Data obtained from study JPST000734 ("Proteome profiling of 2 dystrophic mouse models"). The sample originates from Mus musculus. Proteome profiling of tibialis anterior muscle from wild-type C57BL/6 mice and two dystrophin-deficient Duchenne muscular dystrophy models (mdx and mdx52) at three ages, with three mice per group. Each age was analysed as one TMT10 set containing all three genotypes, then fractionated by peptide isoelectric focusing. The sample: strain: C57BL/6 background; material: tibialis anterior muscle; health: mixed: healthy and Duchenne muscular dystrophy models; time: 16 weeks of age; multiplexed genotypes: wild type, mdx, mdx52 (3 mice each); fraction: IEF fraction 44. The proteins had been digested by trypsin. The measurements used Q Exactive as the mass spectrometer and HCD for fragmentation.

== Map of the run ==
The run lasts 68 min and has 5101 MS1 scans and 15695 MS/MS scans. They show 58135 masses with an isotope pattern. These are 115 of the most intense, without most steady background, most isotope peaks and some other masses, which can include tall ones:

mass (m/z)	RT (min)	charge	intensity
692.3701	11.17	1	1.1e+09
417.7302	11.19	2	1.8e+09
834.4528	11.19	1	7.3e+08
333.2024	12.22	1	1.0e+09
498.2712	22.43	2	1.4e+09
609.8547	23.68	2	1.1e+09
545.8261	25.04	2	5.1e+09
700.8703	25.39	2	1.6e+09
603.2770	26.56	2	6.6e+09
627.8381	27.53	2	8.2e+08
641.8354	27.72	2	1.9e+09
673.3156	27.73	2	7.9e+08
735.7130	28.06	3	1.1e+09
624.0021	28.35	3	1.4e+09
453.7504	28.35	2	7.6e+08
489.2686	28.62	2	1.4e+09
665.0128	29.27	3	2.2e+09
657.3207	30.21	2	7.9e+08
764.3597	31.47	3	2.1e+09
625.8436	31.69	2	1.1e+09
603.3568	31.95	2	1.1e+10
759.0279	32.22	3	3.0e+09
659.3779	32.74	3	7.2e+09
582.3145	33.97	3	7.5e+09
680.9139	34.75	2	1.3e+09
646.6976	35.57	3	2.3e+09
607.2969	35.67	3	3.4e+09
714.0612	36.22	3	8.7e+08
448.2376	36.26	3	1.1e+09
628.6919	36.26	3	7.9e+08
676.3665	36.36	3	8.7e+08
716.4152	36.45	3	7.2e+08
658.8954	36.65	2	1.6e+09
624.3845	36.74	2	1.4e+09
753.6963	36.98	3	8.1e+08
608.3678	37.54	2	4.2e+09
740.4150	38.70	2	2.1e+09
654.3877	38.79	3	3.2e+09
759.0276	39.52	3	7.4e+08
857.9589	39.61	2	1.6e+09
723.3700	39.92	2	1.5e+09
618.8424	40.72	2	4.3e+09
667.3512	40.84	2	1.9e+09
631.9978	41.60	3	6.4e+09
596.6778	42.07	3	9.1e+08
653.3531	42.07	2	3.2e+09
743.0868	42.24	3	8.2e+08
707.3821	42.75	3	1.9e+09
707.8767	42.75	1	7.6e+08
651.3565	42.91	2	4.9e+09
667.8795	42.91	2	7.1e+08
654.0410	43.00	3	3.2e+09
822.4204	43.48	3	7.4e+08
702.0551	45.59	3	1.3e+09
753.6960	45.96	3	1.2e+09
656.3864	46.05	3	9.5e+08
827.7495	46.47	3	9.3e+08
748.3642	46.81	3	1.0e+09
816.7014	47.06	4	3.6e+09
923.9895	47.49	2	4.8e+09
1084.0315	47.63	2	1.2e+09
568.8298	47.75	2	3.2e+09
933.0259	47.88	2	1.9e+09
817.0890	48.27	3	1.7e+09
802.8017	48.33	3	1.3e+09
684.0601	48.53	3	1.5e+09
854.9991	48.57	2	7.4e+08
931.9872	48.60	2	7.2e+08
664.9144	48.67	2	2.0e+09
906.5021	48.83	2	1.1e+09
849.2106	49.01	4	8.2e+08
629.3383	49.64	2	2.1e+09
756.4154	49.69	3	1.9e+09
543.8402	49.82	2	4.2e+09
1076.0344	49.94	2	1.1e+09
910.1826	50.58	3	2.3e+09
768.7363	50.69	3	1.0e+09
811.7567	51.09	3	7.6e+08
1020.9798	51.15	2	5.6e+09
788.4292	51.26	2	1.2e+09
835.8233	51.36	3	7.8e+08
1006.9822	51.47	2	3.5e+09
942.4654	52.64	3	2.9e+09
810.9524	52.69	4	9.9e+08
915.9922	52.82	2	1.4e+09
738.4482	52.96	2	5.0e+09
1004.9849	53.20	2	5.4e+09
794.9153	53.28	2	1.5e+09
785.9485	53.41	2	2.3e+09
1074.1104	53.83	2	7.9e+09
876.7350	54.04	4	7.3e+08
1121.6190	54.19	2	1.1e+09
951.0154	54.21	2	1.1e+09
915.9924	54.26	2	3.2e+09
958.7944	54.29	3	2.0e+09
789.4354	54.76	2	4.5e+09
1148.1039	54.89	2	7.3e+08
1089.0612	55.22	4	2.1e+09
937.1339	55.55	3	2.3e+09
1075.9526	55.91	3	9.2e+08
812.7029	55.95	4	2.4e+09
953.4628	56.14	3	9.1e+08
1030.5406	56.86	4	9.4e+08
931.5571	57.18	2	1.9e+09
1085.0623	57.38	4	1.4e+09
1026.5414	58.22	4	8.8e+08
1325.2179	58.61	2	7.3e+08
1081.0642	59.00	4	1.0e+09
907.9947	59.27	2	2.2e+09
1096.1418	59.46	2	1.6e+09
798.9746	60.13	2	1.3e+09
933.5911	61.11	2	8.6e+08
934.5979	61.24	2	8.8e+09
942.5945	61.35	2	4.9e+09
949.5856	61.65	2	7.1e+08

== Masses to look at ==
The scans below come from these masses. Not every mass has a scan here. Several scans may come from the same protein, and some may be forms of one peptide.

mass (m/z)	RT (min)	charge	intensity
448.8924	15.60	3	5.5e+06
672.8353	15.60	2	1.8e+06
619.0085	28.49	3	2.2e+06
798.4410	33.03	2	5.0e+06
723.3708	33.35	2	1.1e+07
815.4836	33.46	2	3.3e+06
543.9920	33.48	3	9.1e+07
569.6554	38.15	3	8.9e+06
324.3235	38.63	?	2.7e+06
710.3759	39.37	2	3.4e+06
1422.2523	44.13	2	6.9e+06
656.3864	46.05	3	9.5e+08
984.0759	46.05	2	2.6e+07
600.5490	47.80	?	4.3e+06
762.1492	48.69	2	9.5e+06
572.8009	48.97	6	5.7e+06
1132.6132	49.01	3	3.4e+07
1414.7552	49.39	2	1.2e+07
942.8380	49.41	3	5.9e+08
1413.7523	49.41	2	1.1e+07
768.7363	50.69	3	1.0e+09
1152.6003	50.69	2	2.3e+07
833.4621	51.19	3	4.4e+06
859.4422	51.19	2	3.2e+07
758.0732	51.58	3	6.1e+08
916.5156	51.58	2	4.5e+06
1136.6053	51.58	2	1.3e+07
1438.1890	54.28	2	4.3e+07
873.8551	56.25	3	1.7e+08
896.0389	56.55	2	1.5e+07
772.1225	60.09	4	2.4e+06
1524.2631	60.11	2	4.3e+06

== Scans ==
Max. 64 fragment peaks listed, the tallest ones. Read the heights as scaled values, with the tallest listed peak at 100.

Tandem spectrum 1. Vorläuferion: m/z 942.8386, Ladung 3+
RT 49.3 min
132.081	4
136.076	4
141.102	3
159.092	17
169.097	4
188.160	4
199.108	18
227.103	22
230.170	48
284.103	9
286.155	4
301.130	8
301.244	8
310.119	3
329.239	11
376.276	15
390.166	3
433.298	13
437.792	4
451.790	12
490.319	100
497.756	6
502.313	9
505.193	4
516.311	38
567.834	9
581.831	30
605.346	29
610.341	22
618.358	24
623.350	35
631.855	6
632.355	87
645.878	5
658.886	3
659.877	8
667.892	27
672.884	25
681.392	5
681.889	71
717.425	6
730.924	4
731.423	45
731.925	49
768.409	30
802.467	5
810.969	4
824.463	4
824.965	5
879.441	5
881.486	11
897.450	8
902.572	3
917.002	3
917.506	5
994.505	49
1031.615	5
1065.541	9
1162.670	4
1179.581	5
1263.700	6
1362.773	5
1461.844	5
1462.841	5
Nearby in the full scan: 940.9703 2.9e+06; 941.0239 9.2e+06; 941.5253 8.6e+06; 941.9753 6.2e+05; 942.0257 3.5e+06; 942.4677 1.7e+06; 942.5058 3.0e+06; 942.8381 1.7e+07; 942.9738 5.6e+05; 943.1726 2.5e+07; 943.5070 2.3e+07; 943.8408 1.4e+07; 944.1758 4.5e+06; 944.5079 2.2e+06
Peptide call: (+229.16)-VSK(+229.16)EEMTVVWNAPEYDGGK(+229.16) 0.99
Protein: Titin (Ttn, A2ASS6)
Fragment assignments: y3 (490.319); b7^2 (632.355); b8^2 (681.889); y7 (994.505); b9^2 isotope (731.925); cleaved tag (230.170); b9^2 (731.423); b5^2 (516.311); b7-H2O^2 (623.350); b6^2 (581.831); y5 (768.409); y4 (605.346); b8-H2O^2 (672.884); int PE (227.103); int PE-CO (199.108); immonium W (159.092); y1 (376.276); y2 (433.298); b4^2 (451.790); b11^2 (881.486); b1 (329.239); y8 (1065.541); a1 (301.244); y6 (897.450); int WN (301.130); y7^2 (497.756); b7 (1263.700); y9 (1179.581); b9 isotope (1462.841); b10^2 isotope (824.965); y6-H2O (879.441); b12^2 isotope (917.506); b5 (1031.615); b9 (1461.844); b8 (1362.773); int PEYD (505.193); immonium Y (136.076); b10^2 (824.463); int VW (286.155); int AP (169.097); b12^2 (917.002); int PEY (390.166); b4 (902.572); int AP-CO (141.102)

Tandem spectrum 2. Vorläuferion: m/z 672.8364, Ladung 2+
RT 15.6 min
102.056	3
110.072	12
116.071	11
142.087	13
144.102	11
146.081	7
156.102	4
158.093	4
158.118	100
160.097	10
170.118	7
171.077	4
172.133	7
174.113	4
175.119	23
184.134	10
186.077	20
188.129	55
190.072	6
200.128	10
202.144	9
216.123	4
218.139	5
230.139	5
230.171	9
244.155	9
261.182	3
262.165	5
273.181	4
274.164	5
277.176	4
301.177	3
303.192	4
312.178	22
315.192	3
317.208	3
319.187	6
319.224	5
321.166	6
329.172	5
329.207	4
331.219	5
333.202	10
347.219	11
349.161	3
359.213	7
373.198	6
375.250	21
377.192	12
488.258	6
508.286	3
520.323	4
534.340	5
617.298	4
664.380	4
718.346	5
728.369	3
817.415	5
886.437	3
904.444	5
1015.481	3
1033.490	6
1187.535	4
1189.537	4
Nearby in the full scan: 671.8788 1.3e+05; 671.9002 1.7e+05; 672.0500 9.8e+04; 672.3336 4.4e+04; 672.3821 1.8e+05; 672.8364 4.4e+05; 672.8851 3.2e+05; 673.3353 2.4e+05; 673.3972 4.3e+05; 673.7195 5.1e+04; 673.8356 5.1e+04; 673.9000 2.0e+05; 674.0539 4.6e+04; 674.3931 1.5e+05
Peptide call: (+229.16)-EEETVSEHR 0.99
Protein: Titin (Ttn, A2ASS6)
Fragment assignments: y1 (175.119); y2 (312.178); immonium H (110.072); cleaved tag (230.171); b1 (359.213); b2 (488.258); b7 (1033.490); b4 (718.346); b6 (904.444); b5 (817.415); a1 (331.219); b3 (617.298); y1-NH3 (158.093); immonium E (102.056); b7-H2O (1015.481); y6 (728.369); b6-H2O (886.437)

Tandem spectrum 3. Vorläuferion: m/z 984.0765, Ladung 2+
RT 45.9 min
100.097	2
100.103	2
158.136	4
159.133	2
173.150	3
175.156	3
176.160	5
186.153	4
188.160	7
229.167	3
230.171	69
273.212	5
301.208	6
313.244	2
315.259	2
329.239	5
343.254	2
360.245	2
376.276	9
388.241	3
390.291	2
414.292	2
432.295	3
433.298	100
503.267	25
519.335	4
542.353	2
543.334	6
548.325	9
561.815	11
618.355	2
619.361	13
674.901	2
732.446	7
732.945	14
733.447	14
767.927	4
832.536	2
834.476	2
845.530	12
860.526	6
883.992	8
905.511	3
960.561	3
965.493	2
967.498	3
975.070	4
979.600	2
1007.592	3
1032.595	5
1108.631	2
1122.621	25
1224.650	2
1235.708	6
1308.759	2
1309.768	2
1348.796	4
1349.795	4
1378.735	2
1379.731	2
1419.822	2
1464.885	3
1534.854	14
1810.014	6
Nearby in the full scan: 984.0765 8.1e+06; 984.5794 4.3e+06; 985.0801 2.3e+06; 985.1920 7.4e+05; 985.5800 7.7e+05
Peptide call: (+229.16)-ASDK(+229.16)FDIIADGK(+229.16) 0.99
Protein: Titin (Ttn, A2ASS6)
Fragment assignments: y2 (433.298); cleaved tag (230.171); b3 (503.267); b6 (1122.621); int K(+229.16)FDI (733.447); b10 (1534.854); y9^2 (732.945); y4 (619.361); y6 (845.530); b6^2 (561.815); y3 (548.325); y1 (376.276); y5 (732.446); b7 (1235.708); b1 (301.208); b4 (860.526); a1 (273.212); b10^2 (767.927); b8 isotope (1349.795); b8 (1348.796); precursor-H2O^2 (975.070); b5 (1007.592); b2 (388.241); y9 (1464.885); y7 (960.561); a5 (979.600); b8^2 (674.901); b9 (1419.822); a2 (360.245); b7^2 (618.355); a4 (832.536)

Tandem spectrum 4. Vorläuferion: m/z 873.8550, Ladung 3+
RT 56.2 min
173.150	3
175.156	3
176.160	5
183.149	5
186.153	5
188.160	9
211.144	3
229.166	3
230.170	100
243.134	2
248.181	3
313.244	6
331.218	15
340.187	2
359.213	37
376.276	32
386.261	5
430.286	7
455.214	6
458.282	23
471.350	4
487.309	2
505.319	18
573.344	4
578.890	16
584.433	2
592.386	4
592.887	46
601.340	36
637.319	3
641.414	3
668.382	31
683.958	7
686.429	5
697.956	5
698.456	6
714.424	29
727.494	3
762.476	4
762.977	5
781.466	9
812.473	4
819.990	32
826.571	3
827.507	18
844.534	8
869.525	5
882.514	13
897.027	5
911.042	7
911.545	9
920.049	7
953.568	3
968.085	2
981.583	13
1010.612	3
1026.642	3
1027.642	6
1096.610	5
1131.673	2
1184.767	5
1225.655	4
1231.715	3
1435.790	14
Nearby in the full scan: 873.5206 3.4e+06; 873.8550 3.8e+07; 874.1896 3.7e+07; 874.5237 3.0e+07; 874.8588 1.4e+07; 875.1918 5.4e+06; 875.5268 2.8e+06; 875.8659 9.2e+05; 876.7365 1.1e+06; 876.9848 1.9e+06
Peptide call: (+229.16)-EVE(+14.02)LLK(+229.16)PIEDVTIYEK(+229.16) 0.90
Protein: Titin (Ttn, A2ASS6)
Fragment assignments: cleaved tag (230.170); b6^2 (592.887); b1 (359.213); b3 (601.340); y1 (376.276); b10^2 (819.990); y3 (668.382); b4 (714.424); b2 (458.282); b5 (827.507); y2 (505.319); a1 (331.218); y10 (1435.790); y5 (882.514); y6 (981.583); y4 (781.466); b12-H2O^2 isotope (911.545); a2 (430.286); b12-H2O^2 (911.042); b12^2 (920.049); int PIED (455.214); b8^2 isotope (698.456); int PI-CO (183.149); b6 (1184.767); b11^2 (869.525); b8^2 (697.956); a4 (686.429); y7 (1096.610); b9^2 isotope (762.977); y11^2 (897.027); b9^2 (762.476); y8 (1225.655); a3 (573.344); int LK(+229.16) (471.350); int E(+14.02)LLK(+229.16) (727.494); int PI (211.144); y12^2 (953.568); b7^2 (641.414); int PIE (340.187); b13-NH3^2 (968.085); int LLK(+229.16) (584.433); y2-H2O (487.309); int VE(+14.02) (243.134)

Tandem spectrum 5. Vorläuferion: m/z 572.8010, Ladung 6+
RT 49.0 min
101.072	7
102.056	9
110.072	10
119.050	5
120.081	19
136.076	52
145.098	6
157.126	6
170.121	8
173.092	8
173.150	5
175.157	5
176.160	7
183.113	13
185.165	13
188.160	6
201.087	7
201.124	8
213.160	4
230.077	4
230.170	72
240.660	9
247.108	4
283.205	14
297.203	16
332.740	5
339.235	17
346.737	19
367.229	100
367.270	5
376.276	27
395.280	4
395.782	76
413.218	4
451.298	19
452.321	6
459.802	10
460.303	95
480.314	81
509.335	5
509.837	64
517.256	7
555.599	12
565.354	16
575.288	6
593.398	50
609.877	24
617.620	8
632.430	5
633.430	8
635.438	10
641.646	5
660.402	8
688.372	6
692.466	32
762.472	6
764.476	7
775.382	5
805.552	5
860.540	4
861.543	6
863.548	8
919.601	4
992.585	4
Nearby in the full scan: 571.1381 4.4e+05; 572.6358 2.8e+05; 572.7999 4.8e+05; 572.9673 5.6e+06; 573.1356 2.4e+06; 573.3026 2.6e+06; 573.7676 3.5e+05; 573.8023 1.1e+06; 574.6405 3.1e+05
Peptide call: (+229.16)-HILVINDSQFDDEGVYTAEVEGK(+229.16)K(+229.16) with a calcium ion in place of two protons (+37.947 Da) (unlocalised) 0.90
Protein: Titin (Ttn, A2ASS6)
Fragment assignments: b1 (367.229); b6^2 (460.303); b2 (480.314); y3^2 (395.782); cleaved tag (230.170); y5^2 (509.837); immonium Y (136.076); b3 (593.398); b4 (692.466); y1 (376.276); y7^2 (609.877); immonium F (120.081); b6-H2O^2 (451.298); b4^2 (346.737); a1 (339.235); y6-H2O^2 (565.354); b3^2 (297.203); int LV-CO (185.165); immonium H (110.072); b2^2 (240.660); immonium E (102.056); int TA (173.092); y8^2 (660.402); immonium Q (101.072); int AE (201.087); a2 (452.321); int TA-CO (145.098); y2^2 (367.270); b5 (805.552); b11^2 (775.382); b6 (919.601); int LV (213.160); int ND (230.077)

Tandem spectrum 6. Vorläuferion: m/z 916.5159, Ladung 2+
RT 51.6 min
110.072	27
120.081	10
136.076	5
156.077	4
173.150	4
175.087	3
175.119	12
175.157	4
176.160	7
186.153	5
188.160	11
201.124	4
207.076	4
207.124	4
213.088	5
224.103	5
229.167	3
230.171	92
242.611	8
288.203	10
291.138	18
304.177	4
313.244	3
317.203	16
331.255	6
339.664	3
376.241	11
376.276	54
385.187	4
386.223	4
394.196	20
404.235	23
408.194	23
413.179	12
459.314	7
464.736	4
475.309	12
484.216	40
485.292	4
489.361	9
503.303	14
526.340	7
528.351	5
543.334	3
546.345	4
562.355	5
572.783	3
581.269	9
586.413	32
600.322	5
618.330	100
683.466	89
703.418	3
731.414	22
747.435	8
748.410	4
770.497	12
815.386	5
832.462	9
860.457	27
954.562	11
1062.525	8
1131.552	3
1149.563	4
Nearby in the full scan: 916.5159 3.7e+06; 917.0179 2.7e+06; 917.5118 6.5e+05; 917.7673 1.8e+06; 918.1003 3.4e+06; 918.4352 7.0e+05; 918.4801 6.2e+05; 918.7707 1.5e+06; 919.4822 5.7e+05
Peptide call: (+229.16)-SSVDLEW(+15.99)SPPLK(+229.16) 0.90
Protein: Titin (Ttn, A2ASS6)
Fragment assignments: b4 (618.330); cleaved tag (230.171); y4 (683.466); y1 (376.276); y3 (586.413); b6 (860.457); b2 (404.235); b5 (731.414); b1 (317.203); b3 (503.303); y5 (770.497); a3 (475.309); a2 (376.241); y6-H2O (954.562); y2 (489.361); a6 (832.462); b7 (1062.525); b4-H2O (600.322); b2-H2O (386.223); b3-H2O (485.292); b8 (1149.563); a5 (703.418); b8-H2O (1131.552)

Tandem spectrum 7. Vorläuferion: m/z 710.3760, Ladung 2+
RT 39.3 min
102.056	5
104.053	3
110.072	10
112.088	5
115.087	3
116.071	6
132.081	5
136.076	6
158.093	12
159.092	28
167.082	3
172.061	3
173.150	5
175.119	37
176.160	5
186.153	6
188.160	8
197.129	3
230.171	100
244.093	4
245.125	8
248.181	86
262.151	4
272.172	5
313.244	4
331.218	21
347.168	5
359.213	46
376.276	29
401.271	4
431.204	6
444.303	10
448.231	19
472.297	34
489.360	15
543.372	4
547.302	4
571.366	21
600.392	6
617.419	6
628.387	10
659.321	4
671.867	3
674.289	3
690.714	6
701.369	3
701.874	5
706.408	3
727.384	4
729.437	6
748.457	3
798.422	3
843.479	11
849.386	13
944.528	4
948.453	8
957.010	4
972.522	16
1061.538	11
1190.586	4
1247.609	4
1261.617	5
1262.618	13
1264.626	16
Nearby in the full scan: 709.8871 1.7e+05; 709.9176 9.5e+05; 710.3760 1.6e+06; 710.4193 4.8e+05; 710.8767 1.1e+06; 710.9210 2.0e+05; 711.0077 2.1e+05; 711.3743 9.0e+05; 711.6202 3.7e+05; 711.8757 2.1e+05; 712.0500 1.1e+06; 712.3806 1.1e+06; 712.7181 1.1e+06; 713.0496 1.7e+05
Peptide call: (+229.16)-Q(+0.98)LVGTNEWSR 0.99
Protein: Titin (Ttn, A2ASS6)
Fragment assignments: cleaved tag (230.171); b1 (359.213); y1 (175.119); b2 (472.297); immonium W (159.092); a1 (331.218); b3 (571.366); y3 (448.231); b7 (972.522); y7 (849.386); y1-NH3 (158.093); b6 (843.479); y9 (1061.538); b4 (628.387); a2 (444.303); y8 (948.453); y2-NH3 (245.125); y3-NH3 (431.204); a4 (600.392); b5 (729.437); immonium R-NH3 (112.088); immonium E (102.056); precursor-H2O^2 isotope (701.874); y2 (262.151); a7 (944.528); int NE (244.093); a3 (543.372); precursor-H2O^2 (701.369); y5-NH3 (674.289)

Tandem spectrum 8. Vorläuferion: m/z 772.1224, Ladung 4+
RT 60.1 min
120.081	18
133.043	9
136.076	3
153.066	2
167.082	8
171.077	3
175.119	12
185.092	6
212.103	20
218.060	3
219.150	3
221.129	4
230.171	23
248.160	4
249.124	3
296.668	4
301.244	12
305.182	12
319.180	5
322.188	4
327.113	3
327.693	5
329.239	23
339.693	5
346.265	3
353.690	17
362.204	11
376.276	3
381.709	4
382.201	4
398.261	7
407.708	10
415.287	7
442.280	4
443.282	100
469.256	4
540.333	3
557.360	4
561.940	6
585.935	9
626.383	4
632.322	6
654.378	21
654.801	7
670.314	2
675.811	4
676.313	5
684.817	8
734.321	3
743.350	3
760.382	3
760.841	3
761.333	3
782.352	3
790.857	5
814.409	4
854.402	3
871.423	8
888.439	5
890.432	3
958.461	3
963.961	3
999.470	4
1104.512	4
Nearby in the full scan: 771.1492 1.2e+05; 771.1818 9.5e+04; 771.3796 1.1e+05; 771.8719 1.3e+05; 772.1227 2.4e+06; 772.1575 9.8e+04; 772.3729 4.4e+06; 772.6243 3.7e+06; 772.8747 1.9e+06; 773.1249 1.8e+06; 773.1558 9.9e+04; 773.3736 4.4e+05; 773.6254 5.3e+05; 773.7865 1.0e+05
Peptide call: (+229.16)-VNPNC(+57.02)GSTTFVVPDLISEQQYFFR + a calcium ion in place of two protons (+37.947 Da) (site open) 0.90
Protein: Titin (Ttn, A2ASS6)
Fragment assignments: b2 (443.282); b1 (329.239); cleaved tag (230.171); b4 (654.378); int NP (212.103); immonium F (120.081); a1 (301.244); y1 (175.119); immonium C(cam) (133.043); b6 (871.423); a2 (415.287); y4 (632.322); y12^2 (790.857); y6 (888.439); int TF-CO (221.129); y3 (469.256); y8 (1104.512); y2 (322.188); b5 (814.409); y7-H2O (999.470); a4 (626.383); int TF (249.124); b3 (540.333); immonium Y (136.076); b6-NH3 (854.402); b7 (958.461); y5-NH3 (743.350); y5 (760.382); int C(+57.02)G (218.060)

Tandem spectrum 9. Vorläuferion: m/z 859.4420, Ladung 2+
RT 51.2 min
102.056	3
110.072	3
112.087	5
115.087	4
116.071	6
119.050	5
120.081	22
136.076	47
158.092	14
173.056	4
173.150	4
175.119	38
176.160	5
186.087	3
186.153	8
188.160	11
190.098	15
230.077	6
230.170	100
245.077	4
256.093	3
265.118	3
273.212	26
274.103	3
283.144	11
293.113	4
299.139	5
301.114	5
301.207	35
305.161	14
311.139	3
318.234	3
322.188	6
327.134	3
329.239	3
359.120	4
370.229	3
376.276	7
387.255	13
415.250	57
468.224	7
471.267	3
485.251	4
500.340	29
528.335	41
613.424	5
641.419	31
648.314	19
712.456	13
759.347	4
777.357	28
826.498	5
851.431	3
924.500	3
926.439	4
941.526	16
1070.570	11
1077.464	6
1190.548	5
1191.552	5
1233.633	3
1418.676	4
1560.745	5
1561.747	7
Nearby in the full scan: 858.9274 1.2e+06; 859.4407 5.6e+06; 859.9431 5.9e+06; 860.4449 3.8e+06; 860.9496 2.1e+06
Peptide call: (+229.16)-ANLLANN(+0.98)EYYFR 0.99
Protein: Titin (Ttn, A2ASS6)
Fragment assignments: cleaved tag (230.170); b2 (415.250); immonium Y (136.076); b3 (528.335); y1 (175.119); b1 (301.207); b4 (641.419); a3 (500.340); y5 (777.357); a1 (273.212); immonium F (120.081); y4 (648.314); b7 (941.526); y2-NH3 (305.161); y1-NH3 (158.092); b5 (712.456); a2 (387.255); int YF-CO (283.144); b8 (1070.570); y3-NH3 (468.224); y2 (322.188); int NN(+0.98) (230.077); y8 (1077.464); y9 isotope (1191.552); a4 (613.424); b6 (826.498); y9 (1190.548); immonium R-NH3 (112.087); int YY-CO (299.139); int ANN(+0.98) (301.114); int NN(+0.98)E (359.120); int N(+0.98)E (245.077); y3 (485.251); y5-H2O (759.347); int EY (293.113); b9 (1233.633); int YF (311.139); int AN (186.087); int YY (327.134); int EY-CO (265.118); immonium E (102.056); b7-NH3 (924.500)

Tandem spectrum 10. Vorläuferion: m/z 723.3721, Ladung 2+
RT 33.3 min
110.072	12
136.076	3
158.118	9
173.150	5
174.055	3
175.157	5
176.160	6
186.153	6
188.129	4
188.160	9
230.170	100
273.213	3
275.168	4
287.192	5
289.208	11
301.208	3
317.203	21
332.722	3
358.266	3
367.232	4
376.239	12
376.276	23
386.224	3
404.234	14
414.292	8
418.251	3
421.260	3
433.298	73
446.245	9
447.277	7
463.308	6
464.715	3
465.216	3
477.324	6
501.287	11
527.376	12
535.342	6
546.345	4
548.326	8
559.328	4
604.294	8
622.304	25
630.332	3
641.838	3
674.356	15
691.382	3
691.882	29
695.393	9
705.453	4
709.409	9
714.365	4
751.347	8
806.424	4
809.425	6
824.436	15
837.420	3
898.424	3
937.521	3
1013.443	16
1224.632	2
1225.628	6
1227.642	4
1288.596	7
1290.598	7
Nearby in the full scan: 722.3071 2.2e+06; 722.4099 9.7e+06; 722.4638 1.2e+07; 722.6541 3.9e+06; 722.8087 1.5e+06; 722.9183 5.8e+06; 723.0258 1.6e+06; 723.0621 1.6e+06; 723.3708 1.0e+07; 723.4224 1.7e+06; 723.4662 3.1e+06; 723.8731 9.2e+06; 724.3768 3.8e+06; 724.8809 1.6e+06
Peptide call: (+229.16)-SSW(+31.99)EFDGK(+229.16) 0.90
Protein: Titin (Ttn, A2ASS6)
Fragment assignments: cleaved tag (230.170); y2 (433.298); b3 (622.304); y1 (376.276); b1 (317.203); b6 (1013.443); y5 (824.436); b2 (404.234); a2 (376.239); a1 (289.208); y4 (695.393); b4 (751.347); b3-H2O (604.294); y3 (548.326); y5-H2O (806.424); precursor-H2O^2 (714.365); b2-H2O (386.224); b5 (898.424); y1-H2O (358.266)

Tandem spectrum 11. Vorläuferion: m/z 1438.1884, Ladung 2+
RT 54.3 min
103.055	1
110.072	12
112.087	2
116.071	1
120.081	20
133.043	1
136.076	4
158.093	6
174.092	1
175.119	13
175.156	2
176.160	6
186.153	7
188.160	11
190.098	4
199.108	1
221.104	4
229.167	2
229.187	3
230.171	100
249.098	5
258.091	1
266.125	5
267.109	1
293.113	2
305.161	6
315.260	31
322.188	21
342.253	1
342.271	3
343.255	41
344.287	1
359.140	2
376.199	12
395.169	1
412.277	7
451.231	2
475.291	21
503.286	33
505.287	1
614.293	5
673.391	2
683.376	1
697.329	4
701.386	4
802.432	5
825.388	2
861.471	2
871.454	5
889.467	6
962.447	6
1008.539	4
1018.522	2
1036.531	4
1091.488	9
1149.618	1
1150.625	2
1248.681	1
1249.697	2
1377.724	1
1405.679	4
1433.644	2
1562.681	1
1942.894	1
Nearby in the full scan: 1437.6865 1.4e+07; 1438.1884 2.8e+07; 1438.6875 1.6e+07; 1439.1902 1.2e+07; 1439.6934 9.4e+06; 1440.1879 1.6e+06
Peptide call: (+229.16)-LC(+57.02)PTTSFLVENLDEHQM(+15.99)YEFR as its M+1 isotope 0.90; (+229.16)-LC(+57.02)PTTSFLVENLDEH(+15.99)QMYEFR as its M+1 isotope 0.05
Protein: Titin (Ttn, A2ASS6)
Fragment assignments for the leading candidate: cleaved tag (230.171); b1 (343.255); b2 (503.286); a1 (315.260); a2 (475.291); y2 (322.188); immonium F (120.081); y1 (175.119); immonium H (110.072); y8-CH4SO (1091.488); b6 (889.467); y1-NH3 (158.093); y7-CH4SO (962.447); y2-NH3 (305.161); y4 (614.293); int EH-H2O (249.098); b5 (802.432); b6-H2O (871.454); int HQ (266.125); precursor-CH4SO^2 (1405.679); b7 (1036.531); b4 (701.386); a7 (1008.539); immonium Y (136.076); y5-CH4SO (697.329); b7-H2O (1018.522); b8 isotope (1150.625); a6 (861.471); int YE (293.113); int C(+57.02)PT (359.140); y6-CH4SO (825.388); y11-CH4SO (1433.644); a4 (673.391); y3 (451.231); immonium R-NH3 (112.087); b8 (1149.618); immonium C(cam) (133.043); int EHQ (395.169); int PT (199.108); int C(+57.02)P (258.091); int EH (267.109); b10 (1377.724); b9 (1248.681); b4-H2O (683.376); y12-CH4SO (1562.681)

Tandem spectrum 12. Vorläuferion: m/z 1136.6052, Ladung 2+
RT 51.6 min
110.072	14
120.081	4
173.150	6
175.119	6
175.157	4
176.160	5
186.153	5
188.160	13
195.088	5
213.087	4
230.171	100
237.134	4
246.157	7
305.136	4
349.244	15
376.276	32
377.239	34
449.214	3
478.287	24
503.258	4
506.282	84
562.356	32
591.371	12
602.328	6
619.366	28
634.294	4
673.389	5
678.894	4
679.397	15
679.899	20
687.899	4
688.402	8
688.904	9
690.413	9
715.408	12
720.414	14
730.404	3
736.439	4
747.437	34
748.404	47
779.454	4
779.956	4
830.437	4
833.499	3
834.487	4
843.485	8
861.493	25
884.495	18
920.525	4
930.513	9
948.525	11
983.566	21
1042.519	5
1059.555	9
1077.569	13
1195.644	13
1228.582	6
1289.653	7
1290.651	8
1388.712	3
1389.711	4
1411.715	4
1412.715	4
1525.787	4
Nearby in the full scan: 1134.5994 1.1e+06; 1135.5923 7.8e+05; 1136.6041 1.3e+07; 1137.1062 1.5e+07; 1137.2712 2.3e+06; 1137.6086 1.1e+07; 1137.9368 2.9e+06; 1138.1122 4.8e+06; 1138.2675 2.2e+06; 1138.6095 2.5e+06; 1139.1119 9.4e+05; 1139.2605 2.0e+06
Peptide call: (+229.16)-FEIELSEPDVHGQWK(+229.16) 0.99
Protein: Titin (Ttn, A2ASS6)
Fragment assignments: cleaved tag (230.171); b2 (506.282); b4 (748.404); b1 (377.239); y4 (747.437); y2 (562.356); y1 (376.276); b3 (619.366); b5 (861.493); a2 (478.287); y6 (983.566); y5 (884.495); a1 (349.244); a4 (720.414); immonium H (110.072); y8 (1195.644); b7 (1077.569); a3 (591.371); b6 (948.525); b7-H2O (1059.555); b6-H2O (930.513); y3 (690.413); b9 isotope (1290.651); b5-H2O (843.485); b9 (1289.653); int HG (195.088); y3-NH3 (673.389); int PD (213.087); int PDVHGQ (634.294); immonium F (120.081); int VH (237.134); y10 isotope (1412.715); a6 (920.525); y10 (1411.715); b11 (1525.787); b10 isotope (1389.711); b4-H2O (730.404); a5 (833.499); b10 (1388.712); int PDVH (449.214)

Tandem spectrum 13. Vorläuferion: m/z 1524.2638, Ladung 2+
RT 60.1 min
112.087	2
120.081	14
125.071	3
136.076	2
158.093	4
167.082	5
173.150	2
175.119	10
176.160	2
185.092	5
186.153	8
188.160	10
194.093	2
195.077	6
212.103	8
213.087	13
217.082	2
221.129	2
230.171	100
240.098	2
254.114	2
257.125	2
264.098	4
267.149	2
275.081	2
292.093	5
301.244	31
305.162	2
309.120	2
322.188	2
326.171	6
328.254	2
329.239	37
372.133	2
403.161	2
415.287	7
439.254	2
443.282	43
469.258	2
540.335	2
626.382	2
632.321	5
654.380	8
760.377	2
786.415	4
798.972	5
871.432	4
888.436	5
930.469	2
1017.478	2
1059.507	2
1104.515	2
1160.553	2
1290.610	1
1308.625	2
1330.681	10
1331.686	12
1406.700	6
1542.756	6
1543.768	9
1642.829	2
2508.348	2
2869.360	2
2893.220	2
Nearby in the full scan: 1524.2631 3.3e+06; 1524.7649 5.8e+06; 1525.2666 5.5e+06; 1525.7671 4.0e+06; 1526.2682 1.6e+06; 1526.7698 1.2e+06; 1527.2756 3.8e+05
Against scan 8, the neutral mass is about 37.95 Da lighter. The peaks in common include that scan's b6, y1, y2, y3, y4, y5, y6 and y8.
Peptide call: (+229.16)-VNPNC(+57.02)GSTTFVVPDLISEQQYFFR 0.99
Protein: Titin (Ttn, A2ASS6)
Fragment assignments: cleaved tag (230.171); b2 (443.282); b1 (329.239); a1 (301.244); immonium F (120.081); int PD (213.087); y10 isotope (1331.686); y1 (175.119); y10 (1330.681); y12 isotope (1543.768); int NP (212.103); b4 (654.380); a2 (415.287); b11 (1406.700); y12 (1542.756); int PDL (326.171); y6 (888.436); y4 (632.321); int PD-CO (185.092); y1-NH3 (158.093); b6 (871.432); int PNC(+57.02) (372.133); immonium Y (136.076); b3 (540.335); int QQ (257.125); y3 (469.258); y5 (760.377); y2-NH3 (305.162); y2 (322.188); y8 (1104.515); y7 (1017.478); immonium R-NH3 (112.087); int NC(+57.02) (275.081); b9 (1160.553); b8 (1059.507); int SE (217.082); int PDLI (439.254); a4 (626.382); b10-NH3 (1290.610)

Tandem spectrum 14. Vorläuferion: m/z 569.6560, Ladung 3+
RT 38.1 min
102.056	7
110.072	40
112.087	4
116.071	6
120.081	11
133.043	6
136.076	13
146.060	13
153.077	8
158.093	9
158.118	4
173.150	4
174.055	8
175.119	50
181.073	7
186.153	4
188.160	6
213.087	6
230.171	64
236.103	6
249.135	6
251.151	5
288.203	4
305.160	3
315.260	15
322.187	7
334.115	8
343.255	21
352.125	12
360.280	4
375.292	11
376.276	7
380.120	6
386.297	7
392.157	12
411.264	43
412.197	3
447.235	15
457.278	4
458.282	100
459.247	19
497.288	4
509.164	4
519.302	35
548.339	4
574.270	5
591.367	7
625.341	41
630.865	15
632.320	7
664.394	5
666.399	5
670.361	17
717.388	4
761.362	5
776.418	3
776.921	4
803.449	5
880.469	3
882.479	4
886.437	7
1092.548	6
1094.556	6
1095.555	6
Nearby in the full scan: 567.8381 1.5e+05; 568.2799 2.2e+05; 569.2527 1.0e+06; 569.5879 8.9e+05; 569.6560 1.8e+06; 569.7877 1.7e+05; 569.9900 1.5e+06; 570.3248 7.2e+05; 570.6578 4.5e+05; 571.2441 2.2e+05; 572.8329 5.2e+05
Peptide call: (+229.16)-LDPDTDK(+229.16)W(+3.99)VR 0.90
Protein: Titin (Ttn, A2ASS6)
Fragment assignments: b2 (458.282); cleaved tag (230.171); y1 (175.119); y4^2 (411.264); y8^2 (625.341); y6^2 (519.302); b1 (343.255); b4 (670.361); y3-NH3 (447.235); a1 (315.260); y1-NH3 (158.093); b6 (886.437); int DP (213.087); immonium R-NH3 (112.087); int K(+229.16)W(+3.99) (548.339); b8^2 (717.388)

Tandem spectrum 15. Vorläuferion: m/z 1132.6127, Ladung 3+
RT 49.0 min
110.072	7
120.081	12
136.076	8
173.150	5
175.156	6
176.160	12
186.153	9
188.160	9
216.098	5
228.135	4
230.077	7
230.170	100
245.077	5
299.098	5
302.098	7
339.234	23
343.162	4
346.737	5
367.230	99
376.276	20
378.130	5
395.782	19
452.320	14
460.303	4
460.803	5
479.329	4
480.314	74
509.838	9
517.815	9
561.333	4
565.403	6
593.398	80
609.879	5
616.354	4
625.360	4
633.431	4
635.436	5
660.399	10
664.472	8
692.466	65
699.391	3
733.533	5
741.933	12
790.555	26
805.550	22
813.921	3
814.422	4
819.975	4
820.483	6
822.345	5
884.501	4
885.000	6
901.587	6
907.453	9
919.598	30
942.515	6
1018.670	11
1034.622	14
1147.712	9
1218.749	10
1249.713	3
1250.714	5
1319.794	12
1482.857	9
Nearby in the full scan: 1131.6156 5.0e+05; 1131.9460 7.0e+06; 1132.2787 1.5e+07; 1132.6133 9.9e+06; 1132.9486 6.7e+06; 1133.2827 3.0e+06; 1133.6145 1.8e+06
Peptide call: (+229.16)-HILVINDSQFDDEGVYTAEVEGK(+229.16)K(+229.16) as its M+2 isotope 0.99
Protein: Titin (Ttn, A2ASS6)
Fragment assignments: cleaved tag (230.170); b1 (367.230); b3 (593.398); b2 (480.314); b4 (692.466); b6 (919.598); y3 (790.555); a1 (339.234); b5 (805.550); y1 (376.276); y3^2 (395.782); a2 (452.320); b7 (1034.622); immonium F (120.081); y9^2 (741.933); y8 (1319.794); y5 (1018.670); y7 (1218.749); y8^2 (660.399); y9 (1482.857); b7^2 (517.815); y5^2 (509.838); y6 (1147.712); immonium Y (136.076); a4 (664.472); int ND (230.077); int DEG (302.098); immonium H (110.072); a3 (565.403); y12^2 isotope (885.000); y11^2 isotope (820.483); b6-H2O (901.587); int SQ (216.098); y7^2 (609.879); int FDD (378.130); int DE (245.077); b6^2 isotope (460.803); b4^2 (346.737); b9 isotope (1250.714); y2 (733.533); b12^2 isotope (814.422); b9^2 (625.360); y11^2 (819.975); b8^2 (561.333); int IND (343.162); b6^2 (460.303); int IN (228.135); b9-H2O^2 (616.354); y12^2 (884.501); b12^2 (813.921); b9 (1249.713)

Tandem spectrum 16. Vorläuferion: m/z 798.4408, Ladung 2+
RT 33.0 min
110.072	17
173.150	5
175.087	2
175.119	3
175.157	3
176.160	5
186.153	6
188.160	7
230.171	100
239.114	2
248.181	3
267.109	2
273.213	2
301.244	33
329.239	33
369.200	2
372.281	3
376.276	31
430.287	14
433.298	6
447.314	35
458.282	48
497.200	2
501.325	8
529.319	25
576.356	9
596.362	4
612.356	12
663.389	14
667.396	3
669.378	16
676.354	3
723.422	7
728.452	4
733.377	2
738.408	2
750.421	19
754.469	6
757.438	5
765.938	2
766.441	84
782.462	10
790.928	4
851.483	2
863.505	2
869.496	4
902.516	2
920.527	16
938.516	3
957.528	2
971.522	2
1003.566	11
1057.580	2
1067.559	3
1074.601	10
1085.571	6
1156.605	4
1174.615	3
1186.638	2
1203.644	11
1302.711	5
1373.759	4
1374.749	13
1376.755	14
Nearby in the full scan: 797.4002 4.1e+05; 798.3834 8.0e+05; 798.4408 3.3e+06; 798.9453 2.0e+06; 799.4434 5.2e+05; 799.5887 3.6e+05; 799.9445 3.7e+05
Peptide call: (+229.16)-VEAM(+15.99)GISSEAK(+229.16) 0.99
Protein: Titin (Ttn, A2ASS6)
Fragment assignments: cleaved tag (230.171); precursor-CH4SO^2 (766.441); b2 (458.282); y2 (447.314); b1 (329.239); a1 (301.244); y1 (376.276); b3 (529.319); y5 (750.421); b5-CH4SO (669.378); y7 (920.527); a2 (430.287); y4 (663.389); b4-CH4SO (612.356); y8-CH4SO (1003.566); y10-CH4SO (1203.644); b6-CH4SO (782.462); y9-CH4SO (1074.601); y3 (576.356); a3 (501.325); b9-CH4SO (1085.571); b7-CH4SO (869.496); b10-CH4SO (1156.605); b4 (676.354); y8 (1067.559); y7-H2O (902.516); b5 (733.377); y6 (863.505)

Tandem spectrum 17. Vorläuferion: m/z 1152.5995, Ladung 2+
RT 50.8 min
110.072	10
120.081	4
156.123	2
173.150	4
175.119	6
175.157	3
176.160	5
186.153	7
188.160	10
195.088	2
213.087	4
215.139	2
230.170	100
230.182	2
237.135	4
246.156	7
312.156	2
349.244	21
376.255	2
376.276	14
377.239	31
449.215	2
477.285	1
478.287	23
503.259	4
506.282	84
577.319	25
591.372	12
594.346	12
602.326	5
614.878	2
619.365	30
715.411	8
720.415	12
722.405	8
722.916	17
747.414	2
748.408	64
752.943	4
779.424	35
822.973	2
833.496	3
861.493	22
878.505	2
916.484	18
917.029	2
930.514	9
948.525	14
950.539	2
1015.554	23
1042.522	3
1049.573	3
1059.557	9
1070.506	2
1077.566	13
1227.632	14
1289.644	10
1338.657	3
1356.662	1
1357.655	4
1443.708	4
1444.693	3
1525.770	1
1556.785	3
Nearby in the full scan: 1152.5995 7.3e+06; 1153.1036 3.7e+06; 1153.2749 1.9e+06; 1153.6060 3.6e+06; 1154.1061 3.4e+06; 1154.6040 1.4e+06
Against scan 12, the neutral mass is about 31.99 Da heavier. Recurring here: scan 12's b3, b4, b5, b6, b7, b9, b11 and y1. Moved by the same mass: scan 12's y2 to 594.346, y3 to 722.405, y4 to 779.424, y5 to 916.484, y6 to 1015.554.
Peptide call: (+229.16)-FEIELSEPDVHGQW(+31.99)K(+229.16) 0.90
Protein: Titin (Ttn, A2ASS6)
Fragment assignments: cleaved tag (230.170); b2 (506.282); b4 (748.408); y4 (779.424); b1 (377.239); b3 (619.365); y2-NH3 (577.319); a2 (478.287); y6 (1015.554); b5 (861.493); a1 (349.244); y5 (916.484); y1 (376.276); y8 (1227.632); b6 (948.525); b7 (1077.566); a4 (720.415); a3 (591.372); y2 (594.346); b9 (1289.644); immonium H (110.072); b6-H2O (930.514); b7-H2O (1059.557); y3 (722.405); int PD (213.087); immonium F (120.081); y10 (1443.708); int VH (237.135); a7 (1049.573); y9-H2O (1338.657); y11 (1556.785); a5 (833.496); int PDVH (449.215); int HG (195.088); int PDV (312.156); b11 (1525.770)

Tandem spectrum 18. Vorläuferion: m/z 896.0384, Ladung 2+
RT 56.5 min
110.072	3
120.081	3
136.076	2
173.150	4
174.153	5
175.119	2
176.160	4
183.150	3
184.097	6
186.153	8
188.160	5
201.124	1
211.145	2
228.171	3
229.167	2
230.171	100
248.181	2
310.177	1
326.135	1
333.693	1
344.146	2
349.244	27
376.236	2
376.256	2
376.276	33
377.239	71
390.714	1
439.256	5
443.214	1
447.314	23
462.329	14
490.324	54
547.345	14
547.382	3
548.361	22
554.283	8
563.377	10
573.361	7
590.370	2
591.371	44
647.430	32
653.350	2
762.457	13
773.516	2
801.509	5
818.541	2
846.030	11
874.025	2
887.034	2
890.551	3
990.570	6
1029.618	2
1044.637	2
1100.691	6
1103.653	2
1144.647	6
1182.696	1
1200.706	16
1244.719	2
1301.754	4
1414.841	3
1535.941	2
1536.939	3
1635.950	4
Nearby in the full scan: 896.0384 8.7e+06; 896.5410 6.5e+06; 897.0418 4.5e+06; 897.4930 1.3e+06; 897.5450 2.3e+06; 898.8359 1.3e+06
Peptide call: (+229.16)-FLTPLK(+100.02)DVTAK(+229.16) 0.90
Protein: Titin (Ttn, A2ASS6)
Fragment assignments: cleaved tag (230.171); b1 (377.239); b2 (490.324); b3 (591.371); y1 (376.276); y4 (647.430); a1 (349.244); y2 (447.314); y3 (548.361); y8 (1200.706); a2 (462.329); y5 (762.457); a3 (563.377); int PLK(+100.02)D (554.283); b3-H2O (573.361); b7 (1144.647); y6 (990.570); int PLK(+100.02) (439.256); b5 (801.509); y9 (1301.754); immonium F (120.081); int PL-CO (183.150); y10 (1414.841); b6 (1029.618); int PL (211.145); a5 (773.516); precursor-H2O^2 (887.034); int K(+100.02)D (344.146); y7 (1103.653); int PLK(+100.02)DV (653.350); int VT (201.124); int K(+100.02)DV (443.214); y8-H2O (1182.696)

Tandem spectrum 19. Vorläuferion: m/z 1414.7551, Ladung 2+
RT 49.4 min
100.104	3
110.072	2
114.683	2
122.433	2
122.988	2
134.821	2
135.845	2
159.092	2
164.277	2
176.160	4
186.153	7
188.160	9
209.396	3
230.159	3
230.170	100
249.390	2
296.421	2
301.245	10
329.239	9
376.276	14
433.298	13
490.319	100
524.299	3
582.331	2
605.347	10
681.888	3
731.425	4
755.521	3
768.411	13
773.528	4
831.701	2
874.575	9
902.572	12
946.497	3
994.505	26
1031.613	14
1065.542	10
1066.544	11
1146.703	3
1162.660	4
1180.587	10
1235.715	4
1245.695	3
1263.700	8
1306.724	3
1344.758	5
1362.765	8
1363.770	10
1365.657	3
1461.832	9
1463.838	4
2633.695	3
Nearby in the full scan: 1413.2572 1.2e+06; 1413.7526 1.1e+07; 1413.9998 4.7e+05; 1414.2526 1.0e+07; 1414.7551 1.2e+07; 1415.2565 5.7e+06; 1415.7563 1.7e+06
Peptide call: (+229.16)-VSK(+229.16)EEMTVVWNAPEYDGGK(+229.16) as its M+2 isotope 0.98
Protein: Titin (Ttn, A2ASS6)
Fragment assignments: y3 (490.319); cleaved tag (230.170); y7 (994.505); y1 (376.276); b5 (1031.613); y5 (768.411); y2 (433.298); b4 (902.572); y8 isotope (1066.544); y8 (1065.542); a1 (301.245); y4 (605.347); b8 isotope (1363.770); b1 (329.239); a4 (874.575); b9 (1461.832); b8 (1362.765); b7 (1263.700); b8-H2O (1344.758); b9^2 (731.425); b3 (773.528); b6 (1162.660); a7 (1235.715); b7-H2O (1245.695); y10 (1365.657); b3-H2O (755.521); immonium W (159.092)

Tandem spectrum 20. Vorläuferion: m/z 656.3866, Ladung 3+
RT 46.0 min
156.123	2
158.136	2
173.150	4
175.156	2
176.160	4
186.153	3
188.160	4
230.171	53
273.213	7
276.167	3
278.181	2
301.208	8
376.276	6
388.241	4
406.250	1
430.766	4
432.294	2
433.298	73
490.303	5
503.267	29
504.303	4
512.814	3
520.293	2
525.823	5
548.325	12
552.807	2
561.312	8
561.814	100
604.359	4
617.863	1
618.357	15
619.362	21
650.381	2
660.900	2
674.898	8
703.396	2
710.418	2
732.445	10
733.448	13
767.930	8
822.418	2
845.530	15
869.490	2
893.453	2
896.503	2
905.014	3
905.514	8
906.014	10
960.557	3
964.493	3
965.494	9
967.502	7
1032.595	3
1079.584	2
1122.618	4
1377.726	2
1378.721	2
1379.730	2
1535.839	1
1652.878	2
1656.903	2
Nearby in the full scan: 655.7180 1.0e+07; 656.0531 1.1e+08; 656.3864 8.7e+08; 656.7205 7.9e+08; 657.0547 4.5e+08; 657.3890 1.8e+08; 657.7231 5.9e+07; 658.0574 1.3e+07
Same neutral mass as scan 3, at another charge and at about the same time. Shared peaks include scan 3's b10^2, y1, y2, y3, y4, y5, y6 and y7.
Peptide call: (+229.16)-ASDK(+229.16)FDIIADGK(+229.16) 0.99
Protein: Titin (Ttn, A2ASS6)
Fragment assignments: b6^2 (561.814); y2 (433.298); cleaved tag (230.171); b3 (503.267); y4 (619.362); b7^2 (618.357); y6 (845.530); int K(+229.16)FDI (733.448); y3 (548.325); y5 (732.445); b8^2 (674.898); b1 (301.208); b10^2 (767.930); a1 (273.213); y1 (376.276); b5^2 (504.303); b6 (1122.618); b2 (388.241); b4^2 (430.766); y7 (960.557); b9^2 (710.418); b6-H2O^2 (552.807); precursor-H2O^3 (650.381)

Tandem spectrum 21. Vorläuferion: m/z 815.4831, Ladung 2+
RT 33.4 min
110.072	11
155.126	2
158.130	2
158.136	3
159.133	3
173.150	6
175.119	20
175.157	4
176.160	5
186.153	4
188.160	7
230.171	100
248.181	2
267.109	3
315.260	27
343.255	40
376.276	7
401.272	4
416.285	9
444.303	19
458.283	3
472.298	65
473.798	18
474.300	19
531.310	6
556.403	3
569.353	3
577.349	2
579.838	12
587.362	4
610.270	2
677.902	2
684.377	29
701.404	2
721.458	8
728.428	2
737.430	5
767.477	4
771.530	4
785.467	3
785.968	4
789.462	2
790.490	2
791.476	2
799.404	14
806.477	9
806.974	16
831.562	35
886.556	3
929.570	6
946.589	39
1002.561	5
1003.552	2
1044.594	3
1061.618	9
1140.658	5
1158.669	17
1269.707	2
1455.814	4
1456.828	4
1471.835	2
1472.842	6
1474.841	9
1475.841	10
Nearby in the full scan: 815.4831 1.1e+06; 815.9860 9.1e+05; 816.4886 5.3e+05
Peptide call: (+229.16)-LEPN(+0.98)DK(+229.16)VVTR 0.99
Protein: Titin (Ttn, A2ASS6)
Fragment assignments: cleaved tag (230.171); b2 (472.298); b1 (343.255); y6 (946.589); y5 (831.562); b4 (684.377); a1 (315.260); y1 (175.119); a2 (444.303); y4 (474.300); y6^2 (473.798); y8 (1158.669); precursor-NH3^2 (806.974); b5 (799.404); y8^2 (579.838); y7 (1061.618); y5^2 (416.285); precursor-H2O^2 (806.477); y7^2 (531.310); y6-NH3 (929.570); y8-H2O (1140.658); y7-NH3 (1044.594); b3 (569.353); int K(+229.16)VV (556.403); y9-H2O (1269.707); b8^2 (677.902); b9^2 (728.428)

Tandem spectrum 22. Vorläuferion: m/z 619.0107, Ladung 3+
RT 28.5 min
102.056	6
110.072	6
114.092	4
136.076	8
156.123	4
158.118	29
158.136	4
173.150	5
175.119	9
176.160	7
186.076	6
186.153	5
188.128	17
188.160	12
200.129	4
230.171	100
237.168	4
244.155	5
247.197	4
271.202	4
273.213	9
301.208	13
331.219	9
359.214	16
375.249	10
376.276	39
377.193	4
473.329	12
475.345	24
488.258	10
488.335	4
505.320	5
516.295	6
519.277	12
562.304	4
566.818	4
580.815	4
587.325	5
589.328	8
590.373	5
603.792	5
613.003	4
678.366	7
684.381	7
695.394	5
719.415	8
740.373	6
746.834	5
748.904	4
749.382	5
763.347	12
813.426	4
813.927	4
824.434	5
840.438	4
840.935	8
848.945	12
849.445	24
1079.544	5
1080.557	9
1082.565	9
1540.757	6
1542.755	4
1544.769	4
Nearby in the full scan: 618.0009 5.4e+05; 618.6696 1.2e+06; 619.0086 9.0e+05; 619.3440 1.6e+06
Peptide call: (+229.16)-EEGK(+229.16)EEW(+3.99)EK(+229.16) 0.90
Protein: Titin (Ttn, A2ASS6)
Fragment assignments: cleaved tag (230.171); y1 (376.276); b1 (359.214); b2 (488.258); a1 (331.219); y7^2 (684.381); y3-NH3 (678.366); b8^2 (740.373); immonium E (102.056); b5^2 (516.295); y3 (695.394); y4 (824.434); y2-H2O^2 (244.155); y2 (505.320); y8^2 (748.904); b6^2 (580.815); precursor-H2O^3 (613.003)

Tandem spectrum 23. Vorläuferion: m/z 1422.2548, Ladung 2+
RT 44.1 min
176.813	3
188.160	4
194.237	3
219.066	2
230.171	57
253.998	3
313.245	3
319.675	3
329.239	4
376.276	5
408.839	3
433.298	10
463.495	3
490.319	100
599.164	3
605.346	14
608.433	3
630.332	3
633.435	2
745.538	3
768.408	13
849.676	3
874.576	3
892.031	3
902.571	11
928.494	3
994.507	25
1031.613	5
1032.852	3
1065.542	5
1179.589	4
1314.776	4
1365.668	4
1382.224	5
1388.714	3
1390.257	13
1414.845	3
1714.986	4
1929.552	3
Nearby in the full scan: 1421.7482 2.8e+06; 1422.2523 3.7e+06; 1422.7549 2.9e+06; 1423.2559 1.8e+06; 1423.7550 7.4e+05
Peptide call: (+229.16)-VSK(+229.16)EEM(+15.99)TVVWNAPEYDGGK(+229.16) as its M+1 isotope 0.98
Protein: Titin (Ttn, A2ASS6)
Fragment assignments: y3 (490.319); cleaved tag (230.171); y7 (994.507); y4 (605.346); y5 (768.408); b4 (902.571); y2 (433.298); y1 (376.276); b5 (1031.613); y8 (1065.542); y10 (1365.668); b1 (329.239); y9 (1179.589); b8-CH4SO (1314.776); a4 (874.576); a3 (745.538)

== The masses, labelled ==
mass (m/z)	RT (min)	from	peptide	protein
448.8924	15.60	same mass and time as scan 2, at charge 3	(+229.16)-EEETVSEHR	Ttn
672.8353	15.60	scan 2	(+229.16)-EEETVSEHR	Ttn
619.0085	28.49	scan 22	(+229.16)-EEGK(+229.16)EEW(+3.99)EK(+229.16)	Ttn
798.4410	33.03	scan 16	(+229.16)-VEAM(+15.99)GISSEAK(+229.16)	Ttn
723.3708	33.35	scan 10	(+229.16)-SSW(+31.99)EFDGK(+229.16)	Ttn
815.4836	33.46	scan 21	(+229.16)-LEPN(+0.98)DK(+229.16)VVTR	Ttn
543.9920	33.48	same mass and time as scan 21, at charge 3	(+229.16)-LEPN(+0.98)DK(+229.16)VVTR	Ttn
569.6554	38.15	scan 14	(+229.16)-LDPDTDK(+229.16)W(+3.99)VR	Ttn
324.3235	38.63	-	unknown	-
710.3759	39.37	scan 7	(+229.16)-Q(+0.98)LVGTNEWSR	Ttn
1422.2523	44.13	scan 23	(+229.16)-VSK(+229.16)EEM(+15.99)TVVWNAPEYDGGK(+229.16) as its M+1 isotope	Ttn
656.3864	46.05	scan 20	(+229.16)-ASDK(+229.16)FDIIADGK(+229.16)	Ttn
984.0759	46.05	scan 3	(+229.16)-ASDK(+229.16)FDIIADGK(+229.16)	Ttn
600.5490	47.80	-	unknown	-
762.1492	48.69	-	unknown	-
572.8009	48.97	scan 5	(+229.16)-HILVINDSQFDDEGVYTAEVEGK(+229.16)K(+229.16) and a calcium ion in place of two protons (+37.947 Da), position not fixed by the fragments	Ttn
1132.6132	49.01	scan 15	(+229.16)-HILVINDSQFDDEGVYTAEVEGK(+229.16)K(+229.16) as its M+2 isotope	Ttn
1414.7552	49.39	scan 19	(+229.16)-VSK(+229.16)EEMTVVWNAPEYDGGK(+229.16) as its M+2 isotope	Ttn
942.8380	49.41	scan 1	(+229.16)-VSK(+229.16)EEMTVVWNAPEYDGGK(+229.16)	Ttn
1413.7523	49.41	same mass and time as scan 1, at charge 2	(+229.16)-VSK(+229.16)EEMTVVWNAPEYDGGK(+229.16)	Ttn
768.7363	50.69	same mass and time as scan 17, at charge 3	(+229.16)-FEIELSEPDVHGQW(+31.99)K(+229.16)	Ttn
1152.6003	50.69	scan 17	(+229.16)-FEIELSEPDVHGQW(+31.99)K(+229.16)	Ttn
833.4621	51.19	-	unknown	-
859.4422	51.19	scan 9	(+229.16)-ANLLANN(+0.98)EYYFR	Ttn
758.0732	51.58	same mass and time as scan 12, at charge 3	(+229.16)-FEIELSEPDVHGQWK(+229.16)	Ttn
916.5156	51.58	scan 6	(+229.16)-SSVDLEW(+15.99)SPPLK(+229.16)	Ttn
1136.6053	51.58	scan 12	(+229.16)-FEIELSEPDVHGQWK(+229.16)	Ttn
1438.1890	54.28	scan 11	(+229.16)-LC(+57.02)PTTSFLVENLDEHQM(+15.99)YEFR as its M+1 isotope (site uncertain)	Ttn
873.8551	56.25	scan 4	(+229.16)-EVE(+14.02)LLK(+229.16)PIEDVTIYEK(+229.16)	Ttn
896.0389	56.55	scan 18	(+229.16)-FLTPLK(+100.02)DVTAK(+229.16)	Ttn
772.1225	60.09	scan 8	(+229.16)-VNPNC(+57.02)GSTTFVVPDLISEQQYFFR and a calcium ion in place of two protons (+37.947 Da), position not fixed by the fragments	Ttn
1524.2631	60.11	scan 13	(+229.16)-VNPNC(+57.02)GSTTFVVPDLISEQQYFFR	Ttn

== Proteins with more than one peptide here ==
- Scans 1, 2, 3, 4, 5, 6, 7, 8, 9, 10, 11, 12, 13, 14, 15, 16, 17, 18, 19, 20, 21, 22 and 23: 17 peptides of Titin (Ttn, A2ASS6). These scans cover residues 10606-10614, 13185-13200, 13315-13326, 13328-13351, 13559-13573, 13720-13730, 13789-13799, 14024-14033, 15711-15720, 16830-16839, 17137-17157, 17631-17638, 17750-17773, 18224-18235, 18250-18258, 19851-19862 and 20196-20214 of its 35213 residues.